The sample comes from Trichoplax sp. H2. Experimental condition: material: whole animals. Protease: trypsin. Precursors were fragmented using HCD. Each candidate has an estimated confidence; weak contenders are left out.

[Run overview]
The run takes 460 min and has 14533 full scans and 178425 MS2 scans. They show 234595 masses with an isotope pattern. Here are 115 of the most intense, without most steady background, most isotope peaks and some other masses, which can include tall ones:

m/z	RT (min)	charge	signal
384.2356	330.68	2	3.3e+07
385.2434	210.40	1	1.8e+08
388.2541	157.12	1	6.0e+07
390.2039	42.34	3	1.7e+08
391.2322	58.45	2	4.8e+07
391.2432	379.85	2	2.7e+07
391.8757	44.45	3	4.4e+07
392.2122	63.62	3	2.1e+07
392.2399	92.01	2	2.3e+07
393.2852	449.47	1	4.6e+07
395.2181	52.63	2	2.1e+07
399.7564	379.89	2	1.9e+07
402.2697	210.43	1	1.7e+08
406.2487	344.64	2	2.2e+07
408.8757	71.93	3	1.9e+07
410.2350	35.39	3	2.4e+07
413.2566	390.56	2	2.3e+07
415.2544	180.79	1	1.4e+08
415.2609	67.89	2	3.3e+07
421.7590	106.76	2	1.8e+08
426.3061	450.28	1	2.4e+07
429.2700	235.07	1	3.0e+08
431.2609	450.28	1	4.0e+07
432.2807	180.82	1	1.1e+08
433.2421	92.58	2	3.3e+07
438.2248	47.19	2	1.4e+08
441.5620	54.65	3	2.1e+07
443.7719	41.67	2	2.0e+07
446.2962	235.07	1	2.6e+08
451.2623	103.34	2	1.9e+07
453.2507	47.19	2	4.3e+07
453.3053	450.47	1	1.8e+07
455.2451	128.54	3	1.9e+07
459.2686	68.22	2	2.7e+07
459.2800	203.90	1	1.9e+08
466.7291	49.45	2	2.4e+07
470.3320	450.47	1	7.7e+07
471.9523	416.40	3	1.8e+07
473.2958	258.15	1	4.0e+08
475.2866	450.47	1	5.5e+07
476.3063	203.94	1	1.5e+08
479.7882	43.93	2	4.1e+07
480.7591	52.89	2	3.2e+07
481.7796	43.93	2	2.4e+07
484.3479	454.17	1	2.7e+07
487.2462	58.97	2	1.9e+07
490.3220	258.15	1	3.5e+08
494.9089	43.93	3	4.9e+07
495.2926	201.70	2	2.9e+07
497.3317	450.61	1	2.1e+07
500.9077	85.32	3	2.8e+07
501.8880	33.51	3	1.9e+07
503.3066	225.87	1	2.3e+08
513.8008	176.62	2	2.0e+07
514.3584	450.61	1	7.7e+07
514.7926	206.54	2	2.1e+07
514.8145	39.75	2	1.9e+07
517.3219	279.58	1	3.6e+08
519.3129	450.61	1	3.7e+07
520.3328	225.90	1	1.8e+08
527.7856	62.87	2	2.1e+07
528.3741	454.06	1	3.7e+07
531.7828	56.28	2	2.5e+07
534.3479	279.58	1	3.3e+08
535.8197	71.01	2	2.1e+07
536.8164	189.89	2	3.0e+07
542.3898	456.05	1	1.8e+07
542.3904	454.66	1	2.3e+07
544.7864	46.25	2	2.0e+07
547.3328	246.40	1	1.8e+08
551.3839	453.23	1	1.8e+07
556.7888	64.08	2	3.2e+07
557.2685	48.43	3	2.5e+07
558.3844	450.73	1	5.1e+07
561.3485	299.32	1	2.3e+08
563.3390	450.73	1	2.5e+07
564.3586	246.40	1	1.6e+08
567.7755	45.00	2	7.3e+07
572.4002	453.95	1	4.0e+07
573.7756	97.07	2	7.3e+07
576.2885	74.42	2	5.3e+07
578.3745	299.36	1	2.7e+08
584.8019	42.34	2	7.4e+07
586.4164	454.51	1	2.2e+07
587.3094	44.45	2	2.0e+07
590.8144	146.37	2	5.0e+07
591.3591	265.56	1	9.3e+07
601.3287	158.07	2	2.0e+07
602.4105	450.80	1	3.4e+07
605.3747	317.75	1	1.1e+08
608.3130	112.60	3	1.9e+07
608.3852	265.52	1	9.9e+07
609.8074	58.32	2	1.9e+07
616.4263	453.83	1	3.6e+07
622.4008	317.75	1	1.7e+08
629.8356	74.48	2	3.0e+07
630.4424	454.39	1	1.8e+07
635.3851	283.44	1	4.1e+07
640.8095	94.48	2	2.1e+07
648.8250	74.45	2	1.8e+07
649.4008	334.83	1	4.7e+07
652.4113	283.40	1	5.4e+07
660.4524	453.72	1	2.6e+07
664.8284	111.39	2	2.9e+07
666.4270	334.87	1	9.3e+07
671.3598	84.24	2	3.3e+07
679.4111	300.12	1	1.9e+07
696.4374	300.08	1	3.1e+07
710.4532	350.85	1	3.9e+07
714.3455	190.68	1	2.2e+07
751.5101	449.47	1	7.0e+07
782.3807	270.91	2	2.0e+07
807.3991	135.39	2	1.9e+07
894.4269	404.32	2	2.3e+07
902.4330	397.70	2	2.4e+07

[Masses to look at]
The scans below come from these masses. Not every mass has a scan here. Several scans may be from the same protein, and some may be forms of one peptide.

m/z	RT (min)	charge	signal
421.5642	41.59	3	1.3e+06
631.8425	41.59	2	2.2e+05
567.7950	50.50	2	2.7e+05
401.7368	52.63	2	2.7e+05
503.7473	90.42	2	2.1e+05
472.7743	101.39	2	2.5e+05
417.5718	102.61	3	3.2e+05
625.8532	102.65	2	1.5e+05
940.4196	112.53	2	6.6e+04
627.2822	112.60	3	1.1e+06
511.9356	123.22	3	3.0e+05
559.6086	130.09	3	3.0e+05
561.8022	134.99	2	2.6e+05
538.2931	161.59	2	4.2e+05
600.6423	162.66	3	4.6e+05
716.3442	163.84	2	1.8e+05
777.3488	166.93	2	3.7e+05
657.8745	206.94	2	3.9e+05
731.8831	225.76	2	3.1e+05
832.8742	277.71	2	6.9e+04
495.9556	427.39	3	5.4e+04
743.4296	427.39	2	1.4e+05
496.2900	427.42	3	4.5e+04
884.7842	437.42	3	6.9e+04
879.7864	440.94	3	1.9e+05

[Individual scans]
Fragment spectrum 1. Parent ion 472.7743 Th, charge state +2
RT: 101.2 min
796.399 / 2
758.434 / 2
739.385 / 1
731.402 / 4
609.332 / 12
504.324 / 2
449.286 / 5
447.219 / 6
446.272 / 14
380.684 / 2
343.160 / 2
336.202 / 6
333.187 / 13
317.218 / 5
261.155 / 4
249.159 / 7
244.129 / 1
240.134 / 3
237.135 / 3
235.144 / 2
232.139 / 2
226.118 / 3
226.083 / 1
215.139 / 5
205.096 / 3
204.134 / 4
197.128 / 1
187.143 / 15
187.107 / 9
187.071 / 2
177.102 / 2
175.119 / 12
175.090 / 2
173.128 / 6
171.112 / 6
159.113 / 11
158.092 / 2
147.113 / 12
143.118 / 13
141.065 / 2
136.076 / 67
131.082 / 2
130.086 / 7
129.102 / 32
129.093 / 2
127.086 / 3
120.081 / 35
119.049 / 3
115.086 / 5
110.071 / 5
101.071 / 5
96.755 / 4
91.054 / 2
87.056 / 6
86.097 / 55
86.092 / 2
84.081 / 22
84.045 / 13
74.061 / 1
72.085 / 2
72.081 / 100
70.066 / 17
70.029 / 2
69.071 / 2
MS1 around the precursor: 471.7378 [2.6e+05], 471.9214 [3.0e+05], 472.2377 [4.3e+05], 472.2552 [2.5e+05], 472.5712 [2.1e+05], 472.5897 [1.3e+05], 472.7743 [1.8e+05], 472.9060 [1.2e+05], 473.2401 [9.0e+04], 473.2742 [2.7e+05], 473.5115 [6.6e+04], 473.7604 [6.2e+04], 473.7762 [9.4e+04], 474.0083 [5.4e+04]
Fragment ions:
y1 +K 147.113
y2 +G 204.134
y3 +I 317.218
y8 758.434
b2 +VS 187.107
b3 +G 244.129
y1-H2O 129.102
y1-NH3 130.086
b3-H2O 226.118
a2 159.113
internal-GGDI 343.160
Imm-V 72.081
Imm-K-NH3 84.081
Imm-L/I 86.097
First choice: VSGGDIVIGK (98%)
Source protein: DNA-directed RNA polymerase subunit beta (TRIADDRAFT_58512, B3S2W9, Trichoplax adhaerens)

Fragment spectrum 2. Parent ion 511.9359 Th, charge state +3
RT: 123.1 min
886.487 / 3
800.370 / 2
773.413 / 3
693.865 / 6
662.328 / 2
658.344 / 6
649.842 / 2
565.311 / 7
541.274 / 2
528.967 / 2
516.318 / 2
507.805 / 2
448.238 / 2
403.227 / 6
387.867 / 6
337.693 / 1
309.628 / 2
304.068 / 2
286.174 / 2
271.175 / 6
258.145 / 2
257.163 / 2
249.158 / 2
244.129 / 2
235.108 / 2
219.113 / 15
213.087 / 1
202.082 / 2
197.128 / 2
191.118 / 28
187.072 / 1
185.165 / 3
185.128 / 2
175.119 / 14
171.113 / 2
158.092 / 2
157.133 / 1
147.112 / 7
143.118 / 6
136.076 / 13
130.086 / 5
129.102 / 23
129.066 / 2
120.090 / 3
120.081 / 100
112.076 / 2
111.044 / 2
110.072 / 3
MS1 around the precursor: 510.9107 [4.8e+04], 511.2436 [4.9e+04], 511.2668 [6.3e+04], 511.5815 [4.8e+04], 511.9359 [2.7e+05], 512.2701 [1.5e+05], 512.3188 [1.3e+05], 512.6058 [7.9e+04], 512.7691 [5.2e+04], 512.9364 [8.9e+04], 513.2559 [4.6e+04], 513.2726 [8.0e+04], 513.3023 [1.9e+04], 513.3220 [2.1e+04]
Fragment ions:
y1 +K 147.112
y4 +GAQ 403.227
y5 +I 516.318
y7 +EQ 773.413
y8 +L 886.487
y9²⁺ +K 507.805
y10²⁺ +D 565.311
y12²⁺ +AD 658.344
y13²⁺ +A 693.865
b2 +FA 219.113
y1-H2O 129.102
y1-NH3 130.086
y2-NH3 258.145
y12-NH3²⁺ 649.842
a2 191.118
internal-GA 129.066
internal-IG-CO 143.118
internal-IG 171.113
internal-AD 187.072
internal-DK 244.129
Imm-F 120.081
First choice: FAADDKLEQIGAQK (99%)
Source protein: Meiosis-specific nuclear structural protein 1 (TRIADDRAFT_24298, B3RU35, Trichoplax adhaerens)

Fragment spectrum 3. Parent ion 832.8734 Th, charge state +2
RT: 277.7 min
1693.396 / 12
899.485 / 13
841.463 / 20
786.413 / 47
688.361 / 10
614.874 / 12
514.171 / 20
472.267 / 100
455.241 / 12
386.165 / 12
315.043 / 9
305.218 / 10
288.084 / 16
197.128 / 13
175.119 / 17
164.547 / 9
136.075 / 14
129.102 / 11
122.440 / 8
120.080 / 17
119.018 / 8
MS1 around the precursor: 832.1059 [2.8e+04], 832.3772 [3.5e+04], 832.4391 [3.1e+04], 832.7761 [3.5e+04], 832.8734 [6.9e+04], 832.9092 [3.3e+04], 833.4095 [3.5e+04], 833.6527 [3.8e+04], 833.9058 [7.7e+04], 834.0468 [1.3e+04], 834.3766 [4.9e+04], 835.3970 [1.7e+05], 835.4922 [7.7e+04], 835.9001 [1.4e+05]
Fragment ions:
y1 +R 175.119
y6 688.361
First choice: KQDSSNSDDVVEDAR (60%)
Source protein: Uncharacterized protein (TRIADDRAFT_53676, B3RPV4, Trichoplax adhaerens), if the peptide is right

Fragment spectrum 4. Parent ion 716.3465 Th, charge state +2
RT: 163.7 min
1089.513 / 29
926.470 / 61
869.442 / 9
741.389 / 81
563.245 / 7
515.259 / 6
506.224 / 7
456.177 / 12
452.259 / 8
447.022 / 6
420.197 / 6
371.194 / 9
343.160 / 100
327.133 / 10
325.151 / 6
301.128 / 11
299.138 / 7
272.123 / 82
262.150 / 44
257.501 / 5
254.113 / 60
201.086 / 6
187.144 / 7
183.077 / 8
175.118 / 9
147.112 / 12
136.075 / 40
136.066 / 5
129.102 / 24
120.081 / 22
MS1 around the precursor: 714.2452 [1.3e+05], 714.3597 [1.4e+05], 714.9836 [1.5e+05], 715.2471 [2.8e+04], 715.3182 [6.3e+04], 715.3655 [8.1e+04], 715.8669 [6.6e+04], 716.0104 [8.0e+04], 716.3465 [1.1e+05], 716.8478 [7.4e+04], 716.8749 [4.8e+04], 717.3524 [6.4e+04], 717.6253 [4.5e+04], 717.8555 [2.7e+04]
Fragment ions:
y1 +R 175.118
y2 +S 262.150
y7 741.389
y7²⁺ 371.194
y9 +GA 869.442
y10 +G 926.470
b2 +(ac)-AS 201.086
b3 +A 272.123
b4 +A 343.160
b5 +Y 506.224
b6 +G 563.245
b2-H2O 183.077
b3-H2O 254.113
b4-H2O 325.151
Imm-Y 136.075
First choice: (ac)-ASAAYGGAPPVADSR (99%)
Source protein: Uncharacterized protein (TRIADDRAFT_53676, B3RPV4, Trichoplax adhaerens)

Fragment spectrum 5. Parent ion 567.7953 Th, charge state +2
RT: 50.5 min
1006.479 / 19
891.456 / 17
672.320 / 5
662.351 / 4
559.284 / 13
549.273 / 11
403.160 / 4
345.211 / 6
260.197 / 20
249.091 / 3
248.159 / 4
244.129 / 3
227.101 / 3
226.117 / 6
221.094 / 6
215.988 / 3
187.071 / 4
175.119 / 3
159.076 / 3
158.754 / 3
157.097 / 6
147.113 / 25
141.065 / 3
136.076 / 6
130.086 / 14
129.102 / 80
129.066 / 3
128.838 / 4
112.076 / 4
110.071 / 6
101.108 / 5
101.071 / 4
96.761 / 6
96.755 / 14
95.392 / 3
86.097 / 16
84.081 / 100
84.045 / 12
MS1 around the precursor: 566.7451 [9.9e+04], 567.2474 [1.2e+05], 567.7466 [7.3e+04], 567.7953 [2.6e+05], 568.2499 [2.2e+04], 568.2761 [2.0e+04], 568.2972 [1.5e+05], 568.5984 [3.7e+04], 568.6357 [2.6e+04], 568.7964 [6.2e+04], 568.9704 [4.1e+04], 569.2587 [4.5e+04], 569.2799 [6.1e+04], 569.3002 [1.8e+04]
Fragment ions:
y1 +K 147.113
y2 +L 260.197
y4 +C(cam)E 549.273
y5 +I 662.351
y7 +TQ 891.456
y8 +D 1006.479
b2 +KD 244.129
y1-H2O 129.102
y1-NH3 130.086
b2-H2O 226.117
b2-NH3 227.101
a1 101.108
parent-NH3²⁺ 559.284
Imm-E-H2O 84.045
Imm-K-NH3 84.081
Imm-L/I 86.097
Imm-Q 101.071
First choice: KDTQIC(cam)ELK (99%)
Source protein: Mesencephalic astrocyte-derived neurotrophic factor homolog (TRIADDRAFT_37028, B3RIB4, Trichoplax adhaerens)

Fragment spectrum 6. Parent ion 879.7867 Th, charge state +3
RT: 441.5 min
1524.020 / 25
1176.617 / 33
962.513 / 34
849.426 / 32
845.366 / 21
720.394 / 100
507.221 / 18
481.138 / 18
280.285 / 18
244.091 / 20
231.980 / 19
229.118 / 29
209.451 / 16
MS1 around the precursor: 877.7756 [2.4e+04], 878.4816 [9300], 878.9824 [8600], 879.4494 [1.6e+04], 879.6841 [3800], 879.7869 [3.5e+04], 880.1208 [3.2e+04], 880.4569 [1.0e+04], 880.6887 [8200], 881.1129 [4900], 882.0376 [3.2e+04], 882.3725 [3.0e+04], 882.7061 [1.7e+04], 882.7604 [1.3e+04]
Fragment ions:
y6 720.394
y7 +E 849.426
y8 +I 962.513
y10 +DV 1176.617
b2 +EV 229.118
b4 +MF 507.221
internal-NE 244.091
First choice: EVMFLNELEEILDVIEPTEFVK at M+1 (90%)
Source protein: Serine/threonine protein phosphatase 2A regulatory subunit (TRIADDRAFT_27264, B3RZ38, Trichoplax adhaerens)

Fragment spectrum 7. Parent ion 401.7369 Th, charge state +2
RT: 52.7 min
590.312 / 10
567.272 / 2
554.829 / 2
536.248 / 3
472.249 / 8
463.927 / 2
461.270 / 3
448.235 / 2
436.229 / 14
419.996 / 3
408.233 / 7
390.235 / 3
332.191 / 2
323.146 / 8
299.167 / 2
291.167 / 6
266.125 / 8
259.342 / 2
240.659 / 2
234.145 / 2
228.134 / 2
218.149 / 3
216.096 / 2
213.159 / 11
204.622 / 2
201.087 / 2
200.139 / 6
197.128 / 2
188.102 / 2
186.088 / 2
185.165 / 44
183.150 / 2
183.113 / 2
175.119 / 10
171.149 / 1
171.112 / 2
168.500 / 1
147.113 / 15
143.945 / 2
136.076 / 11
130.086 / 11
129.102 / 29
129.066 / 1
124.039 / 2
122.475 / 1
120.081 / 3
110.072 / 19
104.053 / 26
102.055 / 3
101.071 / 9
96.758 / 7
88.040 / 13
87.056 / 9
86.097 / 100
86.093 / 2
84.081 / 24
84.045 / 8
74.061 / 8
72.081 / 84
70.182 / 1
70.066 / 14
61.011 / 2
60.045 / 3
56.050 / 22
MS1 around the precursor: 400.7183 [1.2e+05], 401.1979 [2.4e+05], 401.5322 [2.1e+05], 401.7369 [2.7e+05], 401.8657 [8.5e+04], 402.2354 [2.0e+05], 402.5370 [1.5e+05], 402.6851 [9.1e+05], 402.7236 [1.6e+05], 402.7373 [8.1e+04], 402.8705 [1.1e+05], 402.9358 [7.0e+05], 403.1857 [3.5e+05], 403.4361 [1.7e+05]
Fragment ions:
y1 +K 147.113
y2 +S 234.145
y3 +G 291.167
y4 +V 390.235
y5 +A 461.270
y6 +E 590.312
b2 +LV 213.159
y1-H2O 129.102
y1-NH3 130.086
a2 185.165
internal-AV 171.112
internal-EA 201.087
internal-AVG 228.134
Imm-S 60.045
Imm-V 72.081
Imm-E-H2O 84.045
Imm-K-NH3 84.081
Imm-L/I 86.097
Imm-E 102.055
First choice: LVEAVGSK (90%) or IVENLSK (5%)
Source protein: CRAL-TRIO domain-containing protein (TRIADDRAFT_60313, B3S7V9, Trichoplax adhaerens)

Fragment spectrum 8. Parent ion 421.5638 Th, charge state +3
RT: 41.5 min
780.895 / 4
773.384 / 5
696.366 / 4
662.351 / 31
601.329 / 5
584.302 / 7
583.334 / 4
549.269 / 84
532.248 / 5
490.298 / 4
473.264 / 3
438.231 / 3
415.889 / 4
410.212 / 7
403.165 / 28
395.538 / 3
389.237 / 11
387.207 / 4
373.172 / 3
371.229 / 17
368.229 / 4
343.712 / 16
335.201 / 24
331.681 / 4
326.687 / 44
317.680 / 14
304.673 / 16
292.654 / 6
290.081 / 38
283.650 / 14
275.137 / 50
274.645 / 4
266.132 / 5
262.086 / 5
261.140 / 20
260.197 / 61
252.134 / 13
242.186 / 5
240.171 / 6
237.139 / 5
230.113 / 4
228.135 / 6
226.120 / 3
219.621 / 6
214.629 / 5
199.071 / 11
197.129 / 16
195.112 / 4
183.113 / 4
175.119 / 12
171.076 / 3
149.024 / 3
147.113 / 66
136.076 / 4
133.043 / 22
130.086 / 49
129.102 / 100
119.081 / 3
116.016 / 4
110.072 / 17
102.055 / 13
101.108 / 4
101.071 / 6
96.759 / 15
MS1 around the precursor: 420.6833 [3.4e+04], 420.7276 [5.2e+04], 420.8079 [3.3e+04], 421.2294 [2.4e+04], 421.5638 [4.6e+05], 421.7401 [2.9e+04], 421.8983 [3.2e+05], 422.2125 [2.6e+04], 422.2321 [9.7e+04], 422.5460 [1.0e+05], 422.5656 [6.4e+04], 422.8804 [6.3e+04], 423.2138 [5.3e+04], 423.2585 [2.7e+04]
Relative to scan 5, the neutral mass is about 128.09 Da heavier. Recurring here: scan 5's y1, y2, y4 and y5.
Fragment ions:
y1 +K 147.113
y2 +L 260.197
y3 +E 389.237
y4 +C(cam) 549.269
y4²⁺ 275.137
y5 +I 662.351
y5²⁺ 331.681
b2²⁺ +KK 129.102
b4 +DT 473.264
b4²⁺ 237.139
b5 +Q 601.329
y1-NH3 130.086
y2-H2O 242.186
y3-H2O 371.229
y4-NH3 532.248
y4-H2O²⁺ 266.132
y6-NH3 773.384
b2-NH3 240.171
b4-H2O²⁺ 228.135
b5-NH3 584.302
b5-NH3²⁺ 292.654
a1 101.108
parent-NH3³⁺ 415.889
internal-TQ 230.113
internal-C(cam)E-CO 262.086
internal-C(cam)E 290.081
internal-IC(cam)E 403.165
Imm-Q 101.071
Imm-E 102.055
Imm-C(cam) 133.043
First choice: KKDTQIC(cam)ELK (99%)
Source protein: Mesencephalic astrocyte-derived neurotrophic factor homolog (TRIADDRAFT_37028, B3RIB4, Trichoplax adhaerens)

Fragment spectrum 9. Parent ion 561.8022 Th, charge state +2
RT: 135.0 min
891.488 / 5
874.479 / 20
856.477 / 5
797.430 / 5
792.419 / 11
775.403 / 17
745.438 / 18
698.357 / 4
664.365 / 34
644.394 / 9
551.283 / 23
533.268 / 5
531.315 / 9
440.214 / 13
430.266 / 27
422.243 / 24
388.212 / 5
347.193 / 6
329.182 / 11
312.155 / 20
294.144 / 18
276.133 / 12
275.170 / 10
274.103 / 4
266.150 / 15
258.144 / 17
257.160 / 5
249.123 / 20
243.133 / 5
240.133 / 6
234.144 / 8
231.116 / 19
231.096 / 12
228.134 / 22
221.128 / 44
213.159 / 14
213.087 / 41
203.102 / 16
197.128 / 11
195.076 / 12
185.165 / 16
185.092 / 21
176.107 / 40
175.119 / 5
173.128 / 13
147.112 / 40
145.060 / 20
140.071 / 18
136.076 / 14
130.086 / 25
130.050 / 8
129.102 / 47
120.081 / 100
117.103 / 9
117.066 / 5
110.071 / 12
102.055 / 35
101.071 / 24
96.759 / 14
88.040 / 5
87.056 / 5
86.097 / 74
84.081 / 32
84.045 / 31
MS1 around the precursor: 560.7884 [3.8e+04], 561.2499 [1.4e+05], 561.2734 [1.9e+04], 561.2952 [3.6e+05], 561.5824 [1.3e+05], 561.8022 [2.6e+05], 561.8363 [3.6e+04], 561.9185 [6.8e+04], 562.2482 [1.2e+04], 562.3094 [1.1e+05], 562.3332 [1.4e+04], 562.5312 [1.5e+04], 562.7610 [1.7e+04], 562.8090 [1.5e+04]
Fragment ions:
y1 +K 147.112
y4 +PSV 430.266
y5 +T 531.315
y6 +L 644.394
y7 +T 745.438
y8 +E 874.479
b2 +FT 249.123
y1-H2O 129.102
y1-NH3 130.086
y5-H2O²⁺ 257.160
y8-H2O 856.477
b2-H2O 231.116
a2 221.128
Imm-E-H2O 84.045
Imm-K-NH3 84.081
Imm-L/I 86.097
Imm-E 102.055
Imm-F 120.081
First choice: FTETLTPSVK (90%)
Source protein: Mesencephalic astrocyte-derived neurotrophic factor homolog (TRIADDRAFT_37028, B3RIB4, Trichoplax adhaerens)
Further peaks fit a co-eluting peptide: ETVQIEFQK (2+, m/z 561.30): b2 231.096, y2 275.170, y4 551.283, y5 664.365, y6 792.419, y7 891.488

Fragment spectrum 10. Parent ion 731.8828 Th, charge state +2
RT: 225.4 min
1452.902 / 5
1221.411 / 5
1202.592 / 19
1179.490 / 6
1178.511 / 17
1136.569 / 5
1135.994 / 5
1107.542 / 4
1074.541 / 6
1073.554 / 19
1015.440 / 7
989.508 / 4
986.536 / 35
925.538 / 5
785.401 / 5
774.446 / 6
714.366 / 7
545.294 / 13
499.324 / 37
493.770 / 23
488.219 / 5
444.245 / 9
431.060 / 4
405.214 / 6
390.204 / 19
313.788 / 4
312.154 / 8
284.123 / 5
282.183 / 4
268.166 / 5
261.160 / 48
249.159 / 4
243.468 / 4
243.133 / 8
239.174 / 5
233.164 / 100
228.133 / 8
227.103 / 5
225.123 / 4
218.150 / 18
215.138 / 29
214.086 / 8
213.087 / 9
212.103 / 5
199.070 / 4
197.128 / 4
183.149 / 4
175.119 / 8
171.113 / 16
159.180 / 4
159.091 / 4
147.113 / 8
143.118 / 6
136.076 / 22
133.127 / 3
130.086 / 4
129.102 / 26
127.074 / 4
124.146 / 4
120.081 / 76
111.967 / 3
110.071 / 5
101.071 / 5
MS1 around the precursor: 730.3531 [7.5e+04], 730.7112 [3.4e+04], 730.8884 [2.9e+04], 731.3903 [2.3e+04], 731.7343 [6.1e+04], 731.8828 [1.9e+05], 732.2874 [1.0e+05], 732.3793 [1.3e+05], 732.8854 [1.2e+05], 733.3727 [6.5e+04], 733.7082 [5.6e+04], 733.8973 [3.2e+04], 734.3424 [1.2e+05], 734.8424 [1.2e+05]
Fragment ions:
y1 +K 147.113
y2 +A 218.150
y5 +PAI 499.324
y7 +FQ 774.446
y9 +PD 986.536
y9²⁺ 493.770
y10 +S 1073.554
y11 +E 1202.592
b2 +FL 261.160
b3 +E 390.204
y1-H2O 129.102
y1-NH3 130.086
a2 233.164
internal-PD 213.087
internal-LE-CO 215.138
internal-LE-H2O 225.123
internal-LE 243.133
internal-PAI 282.183
Imm-Q 101.071
Imm-F 120.081
First choice: FLESPDFQPAIAK (99%)
Source protein: Serine/threonine protein phosphatase 2A regulatory subunit (TRIADDRAFT_27264, B3RZ38, Trichoplax adhaerens)

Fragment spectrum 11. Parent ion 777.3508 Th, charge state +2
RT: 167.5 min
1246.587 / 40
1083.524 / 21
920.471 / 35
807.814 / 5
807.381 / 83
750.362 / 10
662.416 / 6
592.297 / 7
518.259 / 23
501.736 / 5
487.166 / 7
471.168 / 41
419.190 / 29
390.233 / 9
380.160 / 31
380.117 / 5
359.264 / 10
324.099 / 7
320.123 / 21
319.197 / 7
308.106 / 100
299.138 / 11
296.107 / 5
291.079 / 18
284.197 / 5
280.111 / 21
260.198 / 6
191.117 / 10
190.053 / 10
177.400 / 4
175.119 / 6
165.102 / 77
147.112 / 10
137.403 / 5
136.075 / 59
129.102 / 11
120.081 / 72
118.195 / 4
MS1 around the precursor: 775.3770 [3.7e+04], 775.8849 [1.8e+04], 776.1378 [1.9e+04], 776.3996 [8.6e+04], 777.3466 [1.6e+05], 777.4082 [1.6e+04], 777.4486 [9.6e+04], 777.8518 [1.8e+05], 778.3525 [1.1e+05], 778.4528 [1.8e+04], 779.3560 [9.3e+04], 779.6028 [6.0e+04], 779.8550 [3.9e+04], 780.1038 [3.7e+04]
Fragment ions:
y1 +K 147.112
y3 +AT 319.197
y4 +A 390.233
y6 +SD 592.297
y8 +GT 750.362
y9 +G 807.381
y10 +L 920.471
y11 +Y 1083.524
y12 +Y 1246.587
b2 +FC(cam) 308.106
b3 +Y 471.168
y1-H2O 129.102
a2 280.111
internal-C(cam)Y-CO 296.107
internal-C(cam)Y 324.099
internal-C(cam)YY 487.166
Imm-F 120.081
Imm-Y 136.075
First choice: FC(cam)YYLGGTSDAATK (99%)
Source protein: Mesencephalic astrocyte-derived neurotrophic factor homolog (TRIADDRAFT_37028, B3RIB4, Trichoplax adhaerens)

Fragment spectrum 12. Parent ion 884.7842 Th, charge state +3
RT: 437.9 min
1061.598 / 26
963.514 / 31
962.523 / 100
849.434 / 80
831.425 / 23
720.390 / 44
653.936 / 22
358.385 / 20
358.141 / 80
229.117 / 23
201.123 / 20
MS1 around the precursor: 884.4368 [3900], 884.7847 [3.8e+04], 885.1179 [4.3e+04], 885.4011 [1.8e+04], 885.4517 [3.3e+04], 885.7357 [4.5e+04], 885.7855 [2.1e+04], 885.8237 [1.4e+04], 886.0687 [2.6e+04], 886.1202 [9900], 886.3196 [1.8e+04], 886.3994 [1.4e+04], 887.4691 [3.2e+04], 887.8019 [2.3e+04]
Fragment ions:
y6 720.390
y7 +E 849.434
y8 +I 962.523
y9 +V 1061.598
b2 +EV 229.117
y7-H2O 831.425
b3-H2O 358.141
a2 201.123
First choice: EVM(ox)FLNELEEILDVIEPTEFVK (60%)
Source protein: Serine/threonine protein phosphatase 2A regulatory subunit (TRIADDRAFT_27264, B3RZ38, Trichoplax adhaerens), if the peptide is right

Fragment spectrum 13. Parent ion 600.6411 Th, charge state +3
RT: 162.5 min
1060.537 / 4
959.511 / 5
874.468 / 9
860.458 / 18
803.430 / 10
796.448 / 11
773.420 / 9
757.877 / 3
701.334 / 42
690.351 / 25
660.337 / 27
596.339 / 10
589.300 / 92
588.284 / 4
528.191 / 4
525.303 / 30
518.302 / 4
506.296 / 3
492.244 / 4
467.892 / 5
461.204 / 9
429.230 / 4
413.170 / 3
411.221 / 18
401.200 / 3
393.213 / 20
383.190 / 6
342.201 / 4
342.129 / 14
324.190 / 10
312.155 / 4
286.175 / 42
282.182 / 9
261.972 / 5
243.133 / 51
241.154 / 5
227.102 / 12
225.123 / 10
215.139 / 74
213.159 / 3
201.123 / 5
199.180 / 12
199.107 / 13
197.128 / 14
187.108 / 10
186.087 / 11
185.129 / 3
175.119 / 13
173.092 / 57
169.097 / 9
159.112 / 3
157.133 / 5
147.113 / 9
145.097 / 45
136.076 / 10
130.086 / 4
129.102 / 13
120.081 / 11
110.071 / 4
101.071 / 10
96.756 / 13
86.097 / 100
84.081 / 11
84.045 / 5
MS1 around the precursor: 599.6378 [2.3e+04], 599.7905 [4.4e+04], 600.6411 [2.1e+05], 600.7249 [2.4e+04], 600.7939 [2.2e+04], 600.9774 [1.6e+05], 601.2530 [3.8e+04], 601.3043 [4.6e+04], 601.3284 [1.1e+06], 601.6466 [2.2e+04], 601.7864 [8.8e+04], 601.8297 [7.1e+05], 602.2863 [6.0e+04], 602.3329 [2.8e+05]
Fragment ions:
y1 +R 175.119
y4 +TNK 518.302
y6 +GD 690.351
y7 +L 803.430
y8 +A 874.468
y10 +AD 1060.537
y11²⁺ +D 588.284
y13²⁺ +PE 701.334
y14²⁺ +L 757.877
b2 +TA 173.092
b3 +L 286.175
y7-H2O²⁺ 393.213
y8-NH3²⁺ 429.230
a2 145.097
internal-PED 342.129
internal-PEDAD 528.191
Imm-E-H2O 84.045
Imm-K-NH3 84.081
Imm-L/I 86.097
First choice: TALLPEDADALGDTNKR (99%)
Source protein: DNA-directed RNA polymerase subunit beta (TRIADDRAFT_58512, B3S2W9, Trichoplax adhaerens)
Further peaks fit a co-eluting peptide: EIVSLAPPTM(ox)K (2+, m/z 601.33): y1 147.113, b2 243.133, b3 342.201, y4 492.244, y5 589.300, y6 660.337, y7 773.420, y8 860.458

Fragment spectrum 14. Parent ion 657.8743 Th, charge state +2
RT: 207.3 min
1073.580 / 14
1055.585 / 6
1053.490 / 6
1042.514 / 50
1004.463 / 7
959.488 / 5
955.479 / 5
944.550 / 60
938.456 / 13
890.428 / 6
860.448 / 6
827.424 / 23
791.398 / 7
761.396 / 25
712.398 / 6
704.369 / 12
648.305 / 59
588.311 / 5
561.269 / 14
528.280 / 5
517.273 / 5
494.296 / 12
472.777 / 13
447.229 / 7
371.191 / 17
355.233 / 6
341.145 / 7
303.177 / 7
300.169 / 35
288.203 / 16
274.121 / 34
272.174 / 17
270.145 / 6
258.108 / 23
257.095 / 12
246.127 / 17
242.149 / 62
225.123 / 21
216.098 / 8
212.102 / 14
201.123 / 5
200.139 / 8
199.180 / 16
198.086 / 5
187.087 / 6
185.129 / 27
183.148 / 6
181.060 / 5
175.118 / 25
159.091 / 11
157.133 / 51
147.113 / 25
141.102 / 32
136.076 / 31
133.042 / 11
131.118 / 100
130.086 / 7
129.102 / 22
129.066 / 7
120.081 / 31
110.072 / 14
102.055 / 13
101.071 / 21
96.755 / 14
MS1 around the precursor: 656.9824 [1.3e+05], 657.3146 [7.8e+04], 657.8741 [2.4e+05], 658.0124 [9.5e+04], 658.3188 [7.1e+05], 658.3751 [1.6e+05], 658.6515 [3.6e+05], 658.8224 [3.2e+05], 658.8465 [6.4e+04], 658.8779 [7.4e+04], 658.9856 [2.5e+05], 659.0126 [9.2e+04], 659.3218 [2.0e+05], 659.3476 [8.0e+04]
Fragment ions:
y1 +K 147.113
y8 944.550
y8²⁺ 472.777
y9 +E 1073.580
b2 +IQ 242.149
b3 +E 371.191
y1-H2O 129.102
y1-NH3 130.086
y2-H2O 200.139
y2-NH3 201.123
y9-H2O 1055.585
b2-NH3 225.123
internal-LFQQ 517.273
Imm-Q 101.071
Imm-E 102.055
Imm-F 120.081
First choice: IQEPLFQQLAK (90%)
Source protein: Serine/threonine protein phosphatase 2A regulatory subunit (TRIADDRAFT_27264, B3RZ38, Trichoplax adhaerens)
Further peaks fit a co-eluting peptide: LC(cam)SQDAFFSIK (2+, m/z 658.32): b2 274.121, y4 494.296, y6 712.398, y7 827.424, y8 955.479, y9 1042.514

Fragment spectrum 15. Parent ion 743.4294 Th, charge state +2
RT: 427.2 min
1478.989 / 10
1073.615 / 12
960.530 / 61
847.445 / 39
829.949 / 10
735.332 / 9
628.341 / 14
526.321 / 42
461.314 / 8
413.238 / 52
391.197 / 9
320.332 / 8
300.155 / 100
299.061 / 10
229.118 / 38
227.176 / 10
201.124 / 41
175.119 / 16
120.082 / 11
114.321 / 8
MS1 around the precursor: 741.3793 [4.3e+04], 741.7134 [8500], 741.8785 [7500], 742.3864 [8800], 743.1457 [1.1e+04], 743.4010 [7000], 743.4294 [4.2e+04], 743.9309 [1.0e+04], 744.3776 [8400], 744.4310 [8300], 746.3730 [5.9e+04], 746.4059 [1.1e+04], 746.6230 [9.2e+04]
Fragment ions:
y1 +R 175.119
y3 +TD 391.197
y7 847.445
y8 +I 960.530
y9 +L 1073.615
b2 +DL 229.118
b3 +A 300.155
b4 +L 413.238
b5 +L 526.321
a2 201.124
internal-LL 227.176
First choice: DLALLIIETLTDR (99%)
Source protein: Uncharacterized protein (TRIADDRAFT_53676, B3RPV4, Trichoplax adhaerens)

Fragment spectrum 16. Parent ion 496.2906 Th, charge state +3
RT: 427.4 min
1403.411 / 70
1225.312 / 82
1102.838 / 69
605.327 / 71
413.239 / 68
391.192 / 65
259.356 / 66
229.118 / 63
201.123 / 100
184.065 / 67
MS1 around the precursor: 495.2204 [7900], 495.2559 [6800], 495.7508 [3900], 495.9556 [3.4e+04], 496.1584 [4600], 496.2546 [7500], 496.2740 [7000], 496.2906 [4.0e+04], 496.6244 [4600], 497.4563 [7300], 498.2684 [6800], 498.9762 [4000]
Fragment ions:
y3 +TDR 391.192
y5 +TL 605.327
b2 +DL 229.118
b4 +AL 413.239
a2 201.123
First choice: DLALLIIETLTDR at M+1 (85%)
Source protein: Uncharacterized protein (TRIADDRAFT_53676, B3RPV4, Trichoplax adhaerens)

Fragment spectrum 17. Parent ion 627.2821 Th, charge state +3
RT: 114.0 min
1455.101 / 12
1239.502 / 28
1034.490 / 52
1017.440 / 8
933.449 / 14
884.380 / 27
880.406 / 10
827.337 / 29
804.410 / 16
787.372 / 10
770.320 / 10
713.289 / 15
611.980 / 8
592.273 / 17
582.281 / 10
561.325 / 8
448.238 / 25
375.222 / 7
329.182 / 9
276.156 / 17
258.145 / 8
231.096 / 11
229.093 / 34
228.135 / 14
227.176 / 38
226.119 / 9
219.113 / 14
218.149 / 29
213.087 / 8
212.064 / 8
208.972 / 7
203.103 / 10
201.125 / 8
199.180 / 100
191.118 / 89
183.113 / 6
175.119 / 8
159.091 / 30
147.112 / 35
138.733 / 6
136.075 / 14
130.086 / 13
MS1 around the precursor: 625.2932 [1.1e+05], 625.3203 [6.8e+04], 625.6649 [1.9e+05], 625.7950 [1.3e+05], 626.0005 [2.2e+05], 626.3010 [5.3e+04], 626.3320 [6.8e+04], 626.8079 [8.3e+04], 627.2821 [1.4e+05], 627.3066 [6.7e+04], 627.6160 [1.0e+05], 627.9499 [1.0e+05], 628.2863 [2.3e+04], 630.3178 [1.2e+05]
Fragment ions:
y1 +K 147.112
y2 +E 276.156
y3 +V 375.222
y5 +GC(cam) 592.273
y7 +C(cam)K 880.406
y10 +DED 1239.502
y11²⁺ +W 713.289
y12²⁺ +N 770.320
y13²⁺ +N 827.337
b2 +IL 227.176
y1-NH3 130.086
y2-H2O 258.145
a2 199.180
internal-LN 228.135
internal-NN 229.093
Imm-W 159.091
First choice: ILNNWDEDC(cam)KGC(cam)VEK (99%)
Source protein: Mesencephalic astrocyte-derived neurotrophic factor homolog (TRIADDRAFT_37028, B3RIB4, Trichoplax adhaerens)

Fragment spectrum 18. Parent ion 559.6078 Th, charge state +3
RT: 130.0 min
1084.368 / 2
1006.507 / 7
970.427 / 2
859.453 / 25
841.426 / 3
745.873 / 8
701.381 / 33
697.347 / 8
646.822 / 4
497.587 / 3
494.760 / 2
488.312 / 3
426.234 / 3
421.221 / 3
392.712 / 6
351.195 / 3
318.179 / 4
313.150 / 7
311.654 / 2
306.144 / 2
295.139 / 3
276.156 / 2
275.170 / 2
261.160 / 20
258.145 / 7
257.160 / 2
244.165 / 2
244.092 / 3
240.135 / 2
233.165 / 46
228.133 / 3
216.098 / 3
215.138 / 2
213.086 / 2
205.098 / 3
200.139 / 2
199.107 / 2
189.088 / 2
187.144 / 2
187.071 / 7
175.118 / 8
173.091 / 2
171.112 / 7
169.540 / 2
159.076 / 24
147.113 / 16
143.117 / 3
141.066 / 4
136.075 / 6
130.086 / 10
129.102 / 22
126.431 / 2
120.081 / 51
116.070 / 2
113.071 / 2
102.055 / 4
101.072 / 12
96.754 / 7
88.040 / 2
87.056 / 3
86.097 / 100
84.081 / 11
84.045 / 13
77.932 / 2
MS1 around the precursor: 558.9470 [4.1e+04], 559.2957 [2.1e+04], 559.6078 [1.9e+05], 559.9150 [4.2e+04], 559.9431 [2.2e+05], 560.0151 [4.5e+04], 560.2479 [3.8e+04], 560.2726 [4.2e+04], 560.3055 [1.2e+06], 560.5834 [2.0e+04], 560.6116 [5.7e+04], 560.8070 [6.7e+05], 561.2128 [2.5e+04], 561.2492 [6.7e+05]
Fragment ions:
y1 +K 147.113
y2 +Q 275.170
y4²⁺ +FV 261.160
y10²⁺ 646.822
y11²⁺ +T 697.347
y12²⁺ +P 745.873
y12³⁺ 497.587
b2 +DA 187.071
y1-H2O 129.102
y1-NH3 130.086
y2-H2O 257.160
y2-NH3 258.145
a1 88.040
a2 159.076
internal-PT-CO 171.112
internal-PT 199.107
internal-VQ-CO 200.139
internal-VQ 228.133
Imm-E-H2O 84.045
Imm-K-NH3 84.081
Imm-L/I 86.097
Imm-Q 101.072
Imm-E 102.055
Imm-F 120.081
First choice: DAPTEEREDLFVQK (85%)
Source protein: Serine/threonine protein phosphatase 2A regulatory subunit (TRIADDRAFT_27264, B3RZ38, Trichoplax adhaerens)

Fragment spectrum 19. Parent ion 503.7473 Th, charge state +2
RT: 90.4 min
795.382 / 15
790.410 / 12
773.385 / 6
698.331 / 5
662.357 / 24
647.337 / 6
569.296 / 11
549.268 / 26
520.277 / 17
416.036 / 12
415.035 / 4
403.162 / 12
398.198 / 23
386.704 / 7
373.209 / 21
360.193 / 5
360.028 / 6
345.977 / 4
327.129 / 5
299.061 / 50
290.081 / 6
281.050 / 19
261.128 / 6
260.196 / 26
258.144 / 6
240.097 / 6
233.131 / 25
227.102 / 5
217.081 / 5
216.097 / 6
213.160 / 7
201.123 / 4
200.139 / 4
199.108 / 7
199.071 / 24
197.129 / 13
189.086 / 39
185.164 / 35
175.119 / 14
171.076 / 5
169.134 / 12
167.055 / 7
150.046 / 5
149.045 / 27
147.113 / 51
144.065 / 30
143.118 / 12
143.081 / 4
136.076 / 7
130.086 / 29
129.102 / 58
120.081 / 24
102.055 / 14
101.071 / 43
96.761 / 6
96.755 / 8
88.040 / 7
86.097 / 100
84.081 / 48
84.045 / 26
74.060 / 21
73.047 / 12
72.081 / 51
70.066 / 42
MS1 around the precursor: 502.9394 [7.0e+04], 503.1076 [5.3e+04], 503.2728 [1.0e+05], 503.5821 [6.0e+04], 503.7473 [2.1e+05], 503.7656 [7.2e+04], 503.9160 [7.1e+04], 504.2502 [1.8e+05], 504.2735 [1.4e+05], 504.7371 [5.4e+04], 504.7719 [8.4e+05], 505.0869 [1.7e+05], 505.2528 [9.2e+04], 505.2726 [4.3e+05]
Against scan 5, the neutral mass is about 128.10 Da lighter. Shared peaks include that scan's y1, y2, y4 and y5.
Fragment ions:
y1 +K 147.113
y2 +L 260.196
y4 +C(cam)E 549.268
y5 +I 662.357
y6 +Q 790.410
b2 +DT 217.081
y1-H2O 129.102
y1-NH3 130.086
y6-NH3 773.385
y6-H2O²⁺ 386.704
b2-H2O 199.071
b3-H2O 327.129
a1 88.040
a2 189.086
internal-IC(cam)E 403.162
Imm-T 74.060
Imm-E-H2O 84.045
Imm-K-NH3 84.081
Imm-L/I 86.097
Imm-Q 101.071
Imm-E 102.055
First choice: DTQIC(cam)ELK (99%)
Source protein: Mesencephalic astrocyte-derived neurotrophic factor homolog (TRIADDRAFT_37028, B3RIB4, Trichoplax adhaerens)

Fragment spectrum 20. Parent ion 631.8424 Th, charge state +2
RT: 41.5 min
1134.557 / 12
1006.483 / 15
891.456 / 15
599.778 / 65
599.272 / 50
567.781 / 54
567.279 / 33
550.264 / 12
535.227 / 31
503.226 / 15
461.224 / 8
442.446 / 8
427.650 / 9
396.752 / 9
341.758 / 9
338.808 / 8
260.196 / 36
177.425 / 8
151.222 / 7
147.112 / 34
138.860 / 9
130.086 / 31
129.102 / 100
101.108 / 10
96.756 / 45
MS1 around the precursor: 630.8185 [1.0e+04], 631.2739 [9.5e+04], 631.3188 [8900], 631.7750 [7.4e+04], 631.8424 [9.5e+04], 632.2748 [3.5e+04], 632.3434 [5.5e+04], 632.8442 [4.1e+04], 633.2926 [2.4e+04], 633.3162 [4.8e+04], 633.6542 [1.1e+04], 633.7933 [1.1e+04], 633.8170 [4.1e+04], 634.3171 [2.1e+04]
Against scan 5, this peptide measures about 128.09 Da heavier. Recurring here: that scan's y1, y2, y7 and y8.
Fragment ions:
y1 +K 147.112
y2 +L 260.196
y7 891.456
y8 +D 1006.483
y1-H2O 129.102
y1-NH3 130.086
a1 101.108
internal-TQIC(cam) 503.226
First choice: KKDTQIC(cam)ELK (90%)
Source protein: Mesencephalic astrocyte-derived neurotrophic factor homolog (TRIADDRAFT_37028, B3RIB4, Trichoplax adhaerens)

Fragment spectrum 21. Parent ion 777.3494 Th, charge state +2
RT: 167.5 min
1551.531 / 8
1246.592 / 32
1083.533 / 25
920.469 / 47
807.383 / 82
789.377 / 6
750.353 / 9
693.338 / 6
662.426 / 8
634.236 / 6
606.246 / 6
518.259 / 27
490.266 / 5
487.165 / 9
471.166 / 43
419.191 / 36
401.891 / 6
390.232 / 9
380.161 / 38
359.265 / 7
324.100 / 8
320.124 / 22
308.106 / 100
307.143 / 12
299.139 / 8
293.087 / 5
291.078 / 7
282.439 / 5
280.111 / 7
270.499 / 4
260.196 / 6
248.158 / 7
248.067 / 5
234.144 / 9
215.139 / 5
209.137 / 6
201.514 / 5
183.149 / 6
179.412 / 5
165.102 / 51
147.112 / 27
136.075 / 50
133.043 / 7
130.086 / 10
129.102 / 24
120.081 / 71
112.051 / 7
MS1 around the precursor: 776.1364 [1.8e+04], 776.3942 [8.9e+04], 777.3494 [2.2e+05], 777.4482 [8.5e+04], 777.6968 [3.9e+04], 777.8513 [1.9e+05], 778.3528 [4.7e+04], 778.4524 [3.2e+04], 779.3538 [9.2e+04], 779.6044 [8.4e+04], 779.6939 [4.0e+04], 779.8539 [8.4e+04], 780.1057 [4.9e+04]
The same precursor as scan 11 and at about the same time. The peaks in common include that scan's b3, y1, y4, y8, y9, y10, y11 and y12.
Fragment ions:
y1 +K 147.112
y2 +T 248.158
y4 +AA 390.232
y7 +TSD 693.338
y8 +G 750.353
y9 +G 807.383
y10 +L 920.469
y11 +Y 1083.533
y12 +Y 1246.592
b2 +FC(cam) 308.106
b3 +Y 471.166
b4 +Y 634.236
y1-H2O 129.102
y1-NH3 130.086
y9-H2O 789.377
a2 280.111
internal-C(cam)Y 324.100
internal-C(cam)YY 487.165
Imm-F 120.081
Imm-C(cam) 133.043
Imm-Y 136.075
First choice: FC(cam)YYLGGTSDAATK (99%)
Source protein: Mesencephalic astrocyte-derived neurotrophic factor homolog (TRIADDRAFT_37028, B3RIB4, Trichoplax adhaerens)

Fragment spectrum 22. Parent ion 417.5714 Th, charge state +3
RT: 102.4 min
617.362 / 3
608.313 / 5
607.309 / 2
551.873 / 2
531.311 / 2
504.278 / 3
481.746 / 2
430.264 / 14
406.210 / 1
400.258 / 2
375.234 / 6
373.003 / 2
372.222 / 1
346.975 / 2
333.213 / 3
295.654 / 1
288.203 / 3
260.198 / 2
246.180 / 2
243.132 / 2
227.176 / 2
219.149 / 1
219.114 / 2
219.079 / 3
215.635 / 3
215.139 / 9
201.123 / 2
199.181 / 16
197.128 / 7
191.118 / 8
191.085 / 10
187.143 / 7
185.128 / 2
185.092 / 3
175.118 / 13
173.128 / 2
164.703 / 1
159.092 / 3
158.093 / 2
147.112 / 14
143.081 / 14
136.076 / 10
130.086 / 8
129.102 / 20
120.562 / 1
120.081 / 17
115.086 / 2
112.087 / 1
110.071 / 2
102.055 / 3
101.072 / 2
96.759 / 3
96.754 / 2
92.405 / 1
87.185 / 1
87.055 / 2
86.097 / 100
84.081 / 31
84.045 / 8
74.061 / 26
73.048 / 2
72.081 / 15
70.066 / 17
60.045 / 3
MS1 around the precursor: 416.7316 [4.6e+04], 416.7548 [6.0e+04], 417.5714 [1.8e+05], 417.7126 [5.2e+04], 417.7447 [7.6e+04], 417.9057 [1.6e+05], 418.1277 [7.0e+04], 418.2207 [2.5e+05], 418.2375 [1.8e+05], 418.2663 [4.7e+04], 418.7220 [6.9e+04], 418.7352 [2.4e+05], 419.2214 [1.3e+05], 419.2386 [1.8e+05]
Relative to scan 9, this peptide measures about 128.10 Da heavier. Shared peaks include that scan's y1, y4 and y5.
Fragment ions:
y1 +K 147.112
y1²⁺ 74.061
y2 +V 246.180
y3 +S 333.213
y4 +P 430.264
y4²⁺ 215.635
y5 +T 531.311
b5 607.309
y1-H2O 129.102
y1-NH3 130.086
internal-PS 185.092
internal-TL-CO 187.143
internal-TL-H2O 197.128
internal-TL 215.139
Imm-S 60.045
Imm-P 70.066
Imm-V 72.081
Imm-E-H2O 84.045
Imm-K-NH3 84.081
Imm-L/I 86.097
Imm-E 102.055
Imm-F 120.081
First choice: KFTETLTPSVK (99%)
Source protein: Mesencephalic astrocyte-derived neurotrophic factor homolog (TRIADDRAFT_37028, B3RIB4, Trichoplax adhaerens)

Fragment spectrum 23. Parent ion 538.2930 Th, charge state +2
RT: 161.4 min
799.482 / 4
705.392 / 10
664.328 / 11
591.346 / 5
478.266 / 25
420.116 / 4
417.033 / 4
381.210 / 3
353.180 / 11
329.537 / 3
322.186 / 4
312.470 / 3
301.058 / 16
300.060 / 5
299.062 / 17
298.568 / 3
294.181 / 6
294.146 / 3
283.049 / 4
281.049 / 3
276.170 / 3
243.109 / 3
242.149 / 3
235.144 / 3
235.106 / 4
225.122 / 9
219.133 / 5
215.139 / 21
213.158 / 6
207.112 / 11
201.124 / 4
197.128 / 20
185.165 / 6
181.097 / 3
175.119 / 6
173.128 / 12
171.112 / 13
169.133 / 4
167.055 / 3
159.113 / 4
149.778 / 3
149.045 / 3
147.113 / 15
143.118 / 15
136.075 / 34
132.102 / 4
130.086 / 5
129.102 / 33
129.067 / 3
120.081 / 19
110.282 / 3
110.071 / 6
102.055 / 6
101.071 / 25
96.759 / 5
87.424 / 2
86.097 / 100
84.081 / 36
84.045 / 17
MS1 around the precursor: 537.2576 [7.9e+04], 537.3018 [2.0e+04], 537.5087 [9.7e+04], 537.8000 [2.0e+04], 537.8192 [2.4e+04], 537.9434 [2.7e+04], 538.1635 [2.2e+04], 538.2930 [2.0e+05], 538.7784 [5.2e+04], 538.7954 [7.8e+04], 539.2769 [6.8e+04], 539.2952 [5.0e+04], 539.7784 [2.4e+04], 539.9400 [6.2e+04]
Fragment ions:
y1 +K 147.113
y2 +F 294.181
y3 +S 381.210
y4 +P 478.266
y5 +L 591.346
y6 +N 705.392
y1-H2O 129.102
y1-NH3 130.086
y2-H2O 276.170
b2-H2O 225.122
b3-H2O 353.180
a1 102.055
a2 215.139
Imm-E-H2O 84.045
Imm-K-NH3 84.081
Imm-L/I 86.097
Imm-Q 101.071
Imm-F 120.081
First choice: ELQNLPSFK (99%)
Source protein: Serine/threonine protein phosphatase 2A regulatory subunit (TRIADDRAFT_27264, B3RZ38, Trichoplax adhaerens)

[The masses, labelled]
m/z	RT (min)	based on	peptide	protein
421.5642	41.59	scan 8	KKDTQIC(cam)ELK	Mesencephalic astrocyte-derived neurotrophic factor homolog (B3RIB4)
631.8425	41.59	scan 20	KKDTQIC(cam)ELK	Mesencephalic astrocyte-derived neurotrophic factor homolog (B3RIB4)
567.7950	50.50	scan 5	KDTQIC(cam)ELK	Mesencephalic astrocyte-derived neurotrophic factor homolog (B3RIB4)
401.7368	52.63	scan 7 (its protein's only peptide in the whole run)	LVEAVGSK	CRAL-TRIO domain-containing protein (B3S7V9) (rests on one peptide)
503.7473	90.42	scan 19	DTQIC(cam)ELK	Mesencephalic astrocyte-derived neurotrophic factor homolog (B3RIB4)
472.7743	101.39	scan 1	VSGGDIVIGK	DNA-directed RNA polymerase subunit beta (B3S2W9)
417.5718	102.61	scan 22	KFTETLTPSVK	Mesencephalic astrocyte-derived neurotrophic factor homolog (B3RIB4)
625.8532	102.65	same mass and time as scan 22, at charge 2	KFTETLTPSVK	Mesencephalic astrocyte-derived neurotrophic factor homolog (B3RIB4)
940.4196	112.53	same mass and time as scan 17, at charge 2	ILNNWDEDC(cam)KGC(cam)VEK	Mesencephalic astrocyte-derived neurotrophic factor homolog (B3RIB4)
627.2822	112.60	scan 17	ILNNWDEDC(cam)KGC(cam)VEK	Mesencephalic astrocyte-derived neurotrophic factor homolog (B3RIB4)
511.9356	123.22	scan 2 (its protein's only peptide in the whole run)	FAADDKLEQIGAQK	Meiosis-specific nuclear structural protein 1 (B3RU35) (rests on one peptide)
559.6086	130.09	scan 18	DAPTEEREDLFVQK	Serine/threonine protein phosphatase 2A regulatory subunit (B3RZ38)
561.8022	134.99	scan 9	FTETLTPSVK	Mesencephalic astrocyte-derived neurotrophic factor homolog (B3RIB4)
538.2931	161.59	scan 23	ELQNLPSFK	Serine/threonine protein phosphatase 2A regulatory subunit (B3RZ38)
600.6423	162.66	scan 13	TALLPEDADALGDTNKR	DNA-directed RNA polymerase subunit beta (B3S2W9)
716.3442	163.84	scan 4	(ac)-ASAAYGGAPPVADSR	Uncharacterized protein (B3RPV4)
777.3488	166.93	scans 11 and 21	FC(cam)YYLGGTSDAATK	Mesencephalic astrocyte-derived neurotrophic factor homolog (B3RIB4)
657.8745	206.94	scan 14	IQEPLFQQLAK	Serine/threonine protein phosphatase 2A regulatory subunit (B3RZ38)
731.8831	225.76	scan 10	FLESPDFQPAIAK	Serine/threonine protein phosphatase 2A regulatory subunit (B3RZ38)
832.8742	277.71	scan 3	KQDSSNSDDVVEDAR (uncertain)	Uncharacterized protein (B3RPV4), if the peptide is right
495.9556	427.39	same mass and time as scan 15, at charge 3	DLALLIIETLTDR	Uncharacterized protein (B3RPV4)
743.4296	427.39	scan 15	DLALLIIETLTDR	Uncharacterized protein (B3RPV4)
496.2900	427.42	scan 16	DLALLIIETLTDR at M+1	Uncharacterized protein (B3RPV4)
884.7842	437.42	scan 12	EVM(ox)FLNELEEILDVIEPTEFVK (uncertain)	Serine/threonine protein phosphatase 2A regulatory subunit (B3RZ38), if the peptide is right
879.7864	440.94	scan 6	EVMFLNELEEILDVIEPTEFVK at M+1	Serine/threonine protein phosphatase 2A regulatory subunit (B3RZ38)

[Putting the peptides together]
- Scans 1 and 13: 2 peptides of DNA-directed RNA polymerase subunit beta (TRIADDRAFT_58512, B3S2W9, Trichoplax adhaerens). These scans cover residues 848-874 of its 1196 residues.
- Scans 4, 15 and 16: 2 peptides of Uncharacterized protein (TRIADDRAFT_53676, B3RPV4, Trichoplax adhaerens). These scans cover residues 2-16 and 82-94 of its 308 residues. Scan 3 may belong here too.
- Scans 5, 8, 9, 11, 17, 19, 20, 21 and 22: 7 peptides of Mesencephalic astrocyte-derived neurotrophic factor homolog (TRIADDRAFT_37028, B3RIB4, Trichoplax adhaerens). These scans cover residues 8-18, 42-55, 79-88 and 111-125 of its 142 residues.
- Scans 6, 10, 14, 18 and 23: 5 peptides of Serine/threonine protein phosphatase 2A regulatory subunit (TRIADDRAFT_27264, B3RZ38, Trichoplax adhaerens). These scans cover residues 36-58, 157-169 and 314-346 of its 472 residues. Scan 12 may belong here too.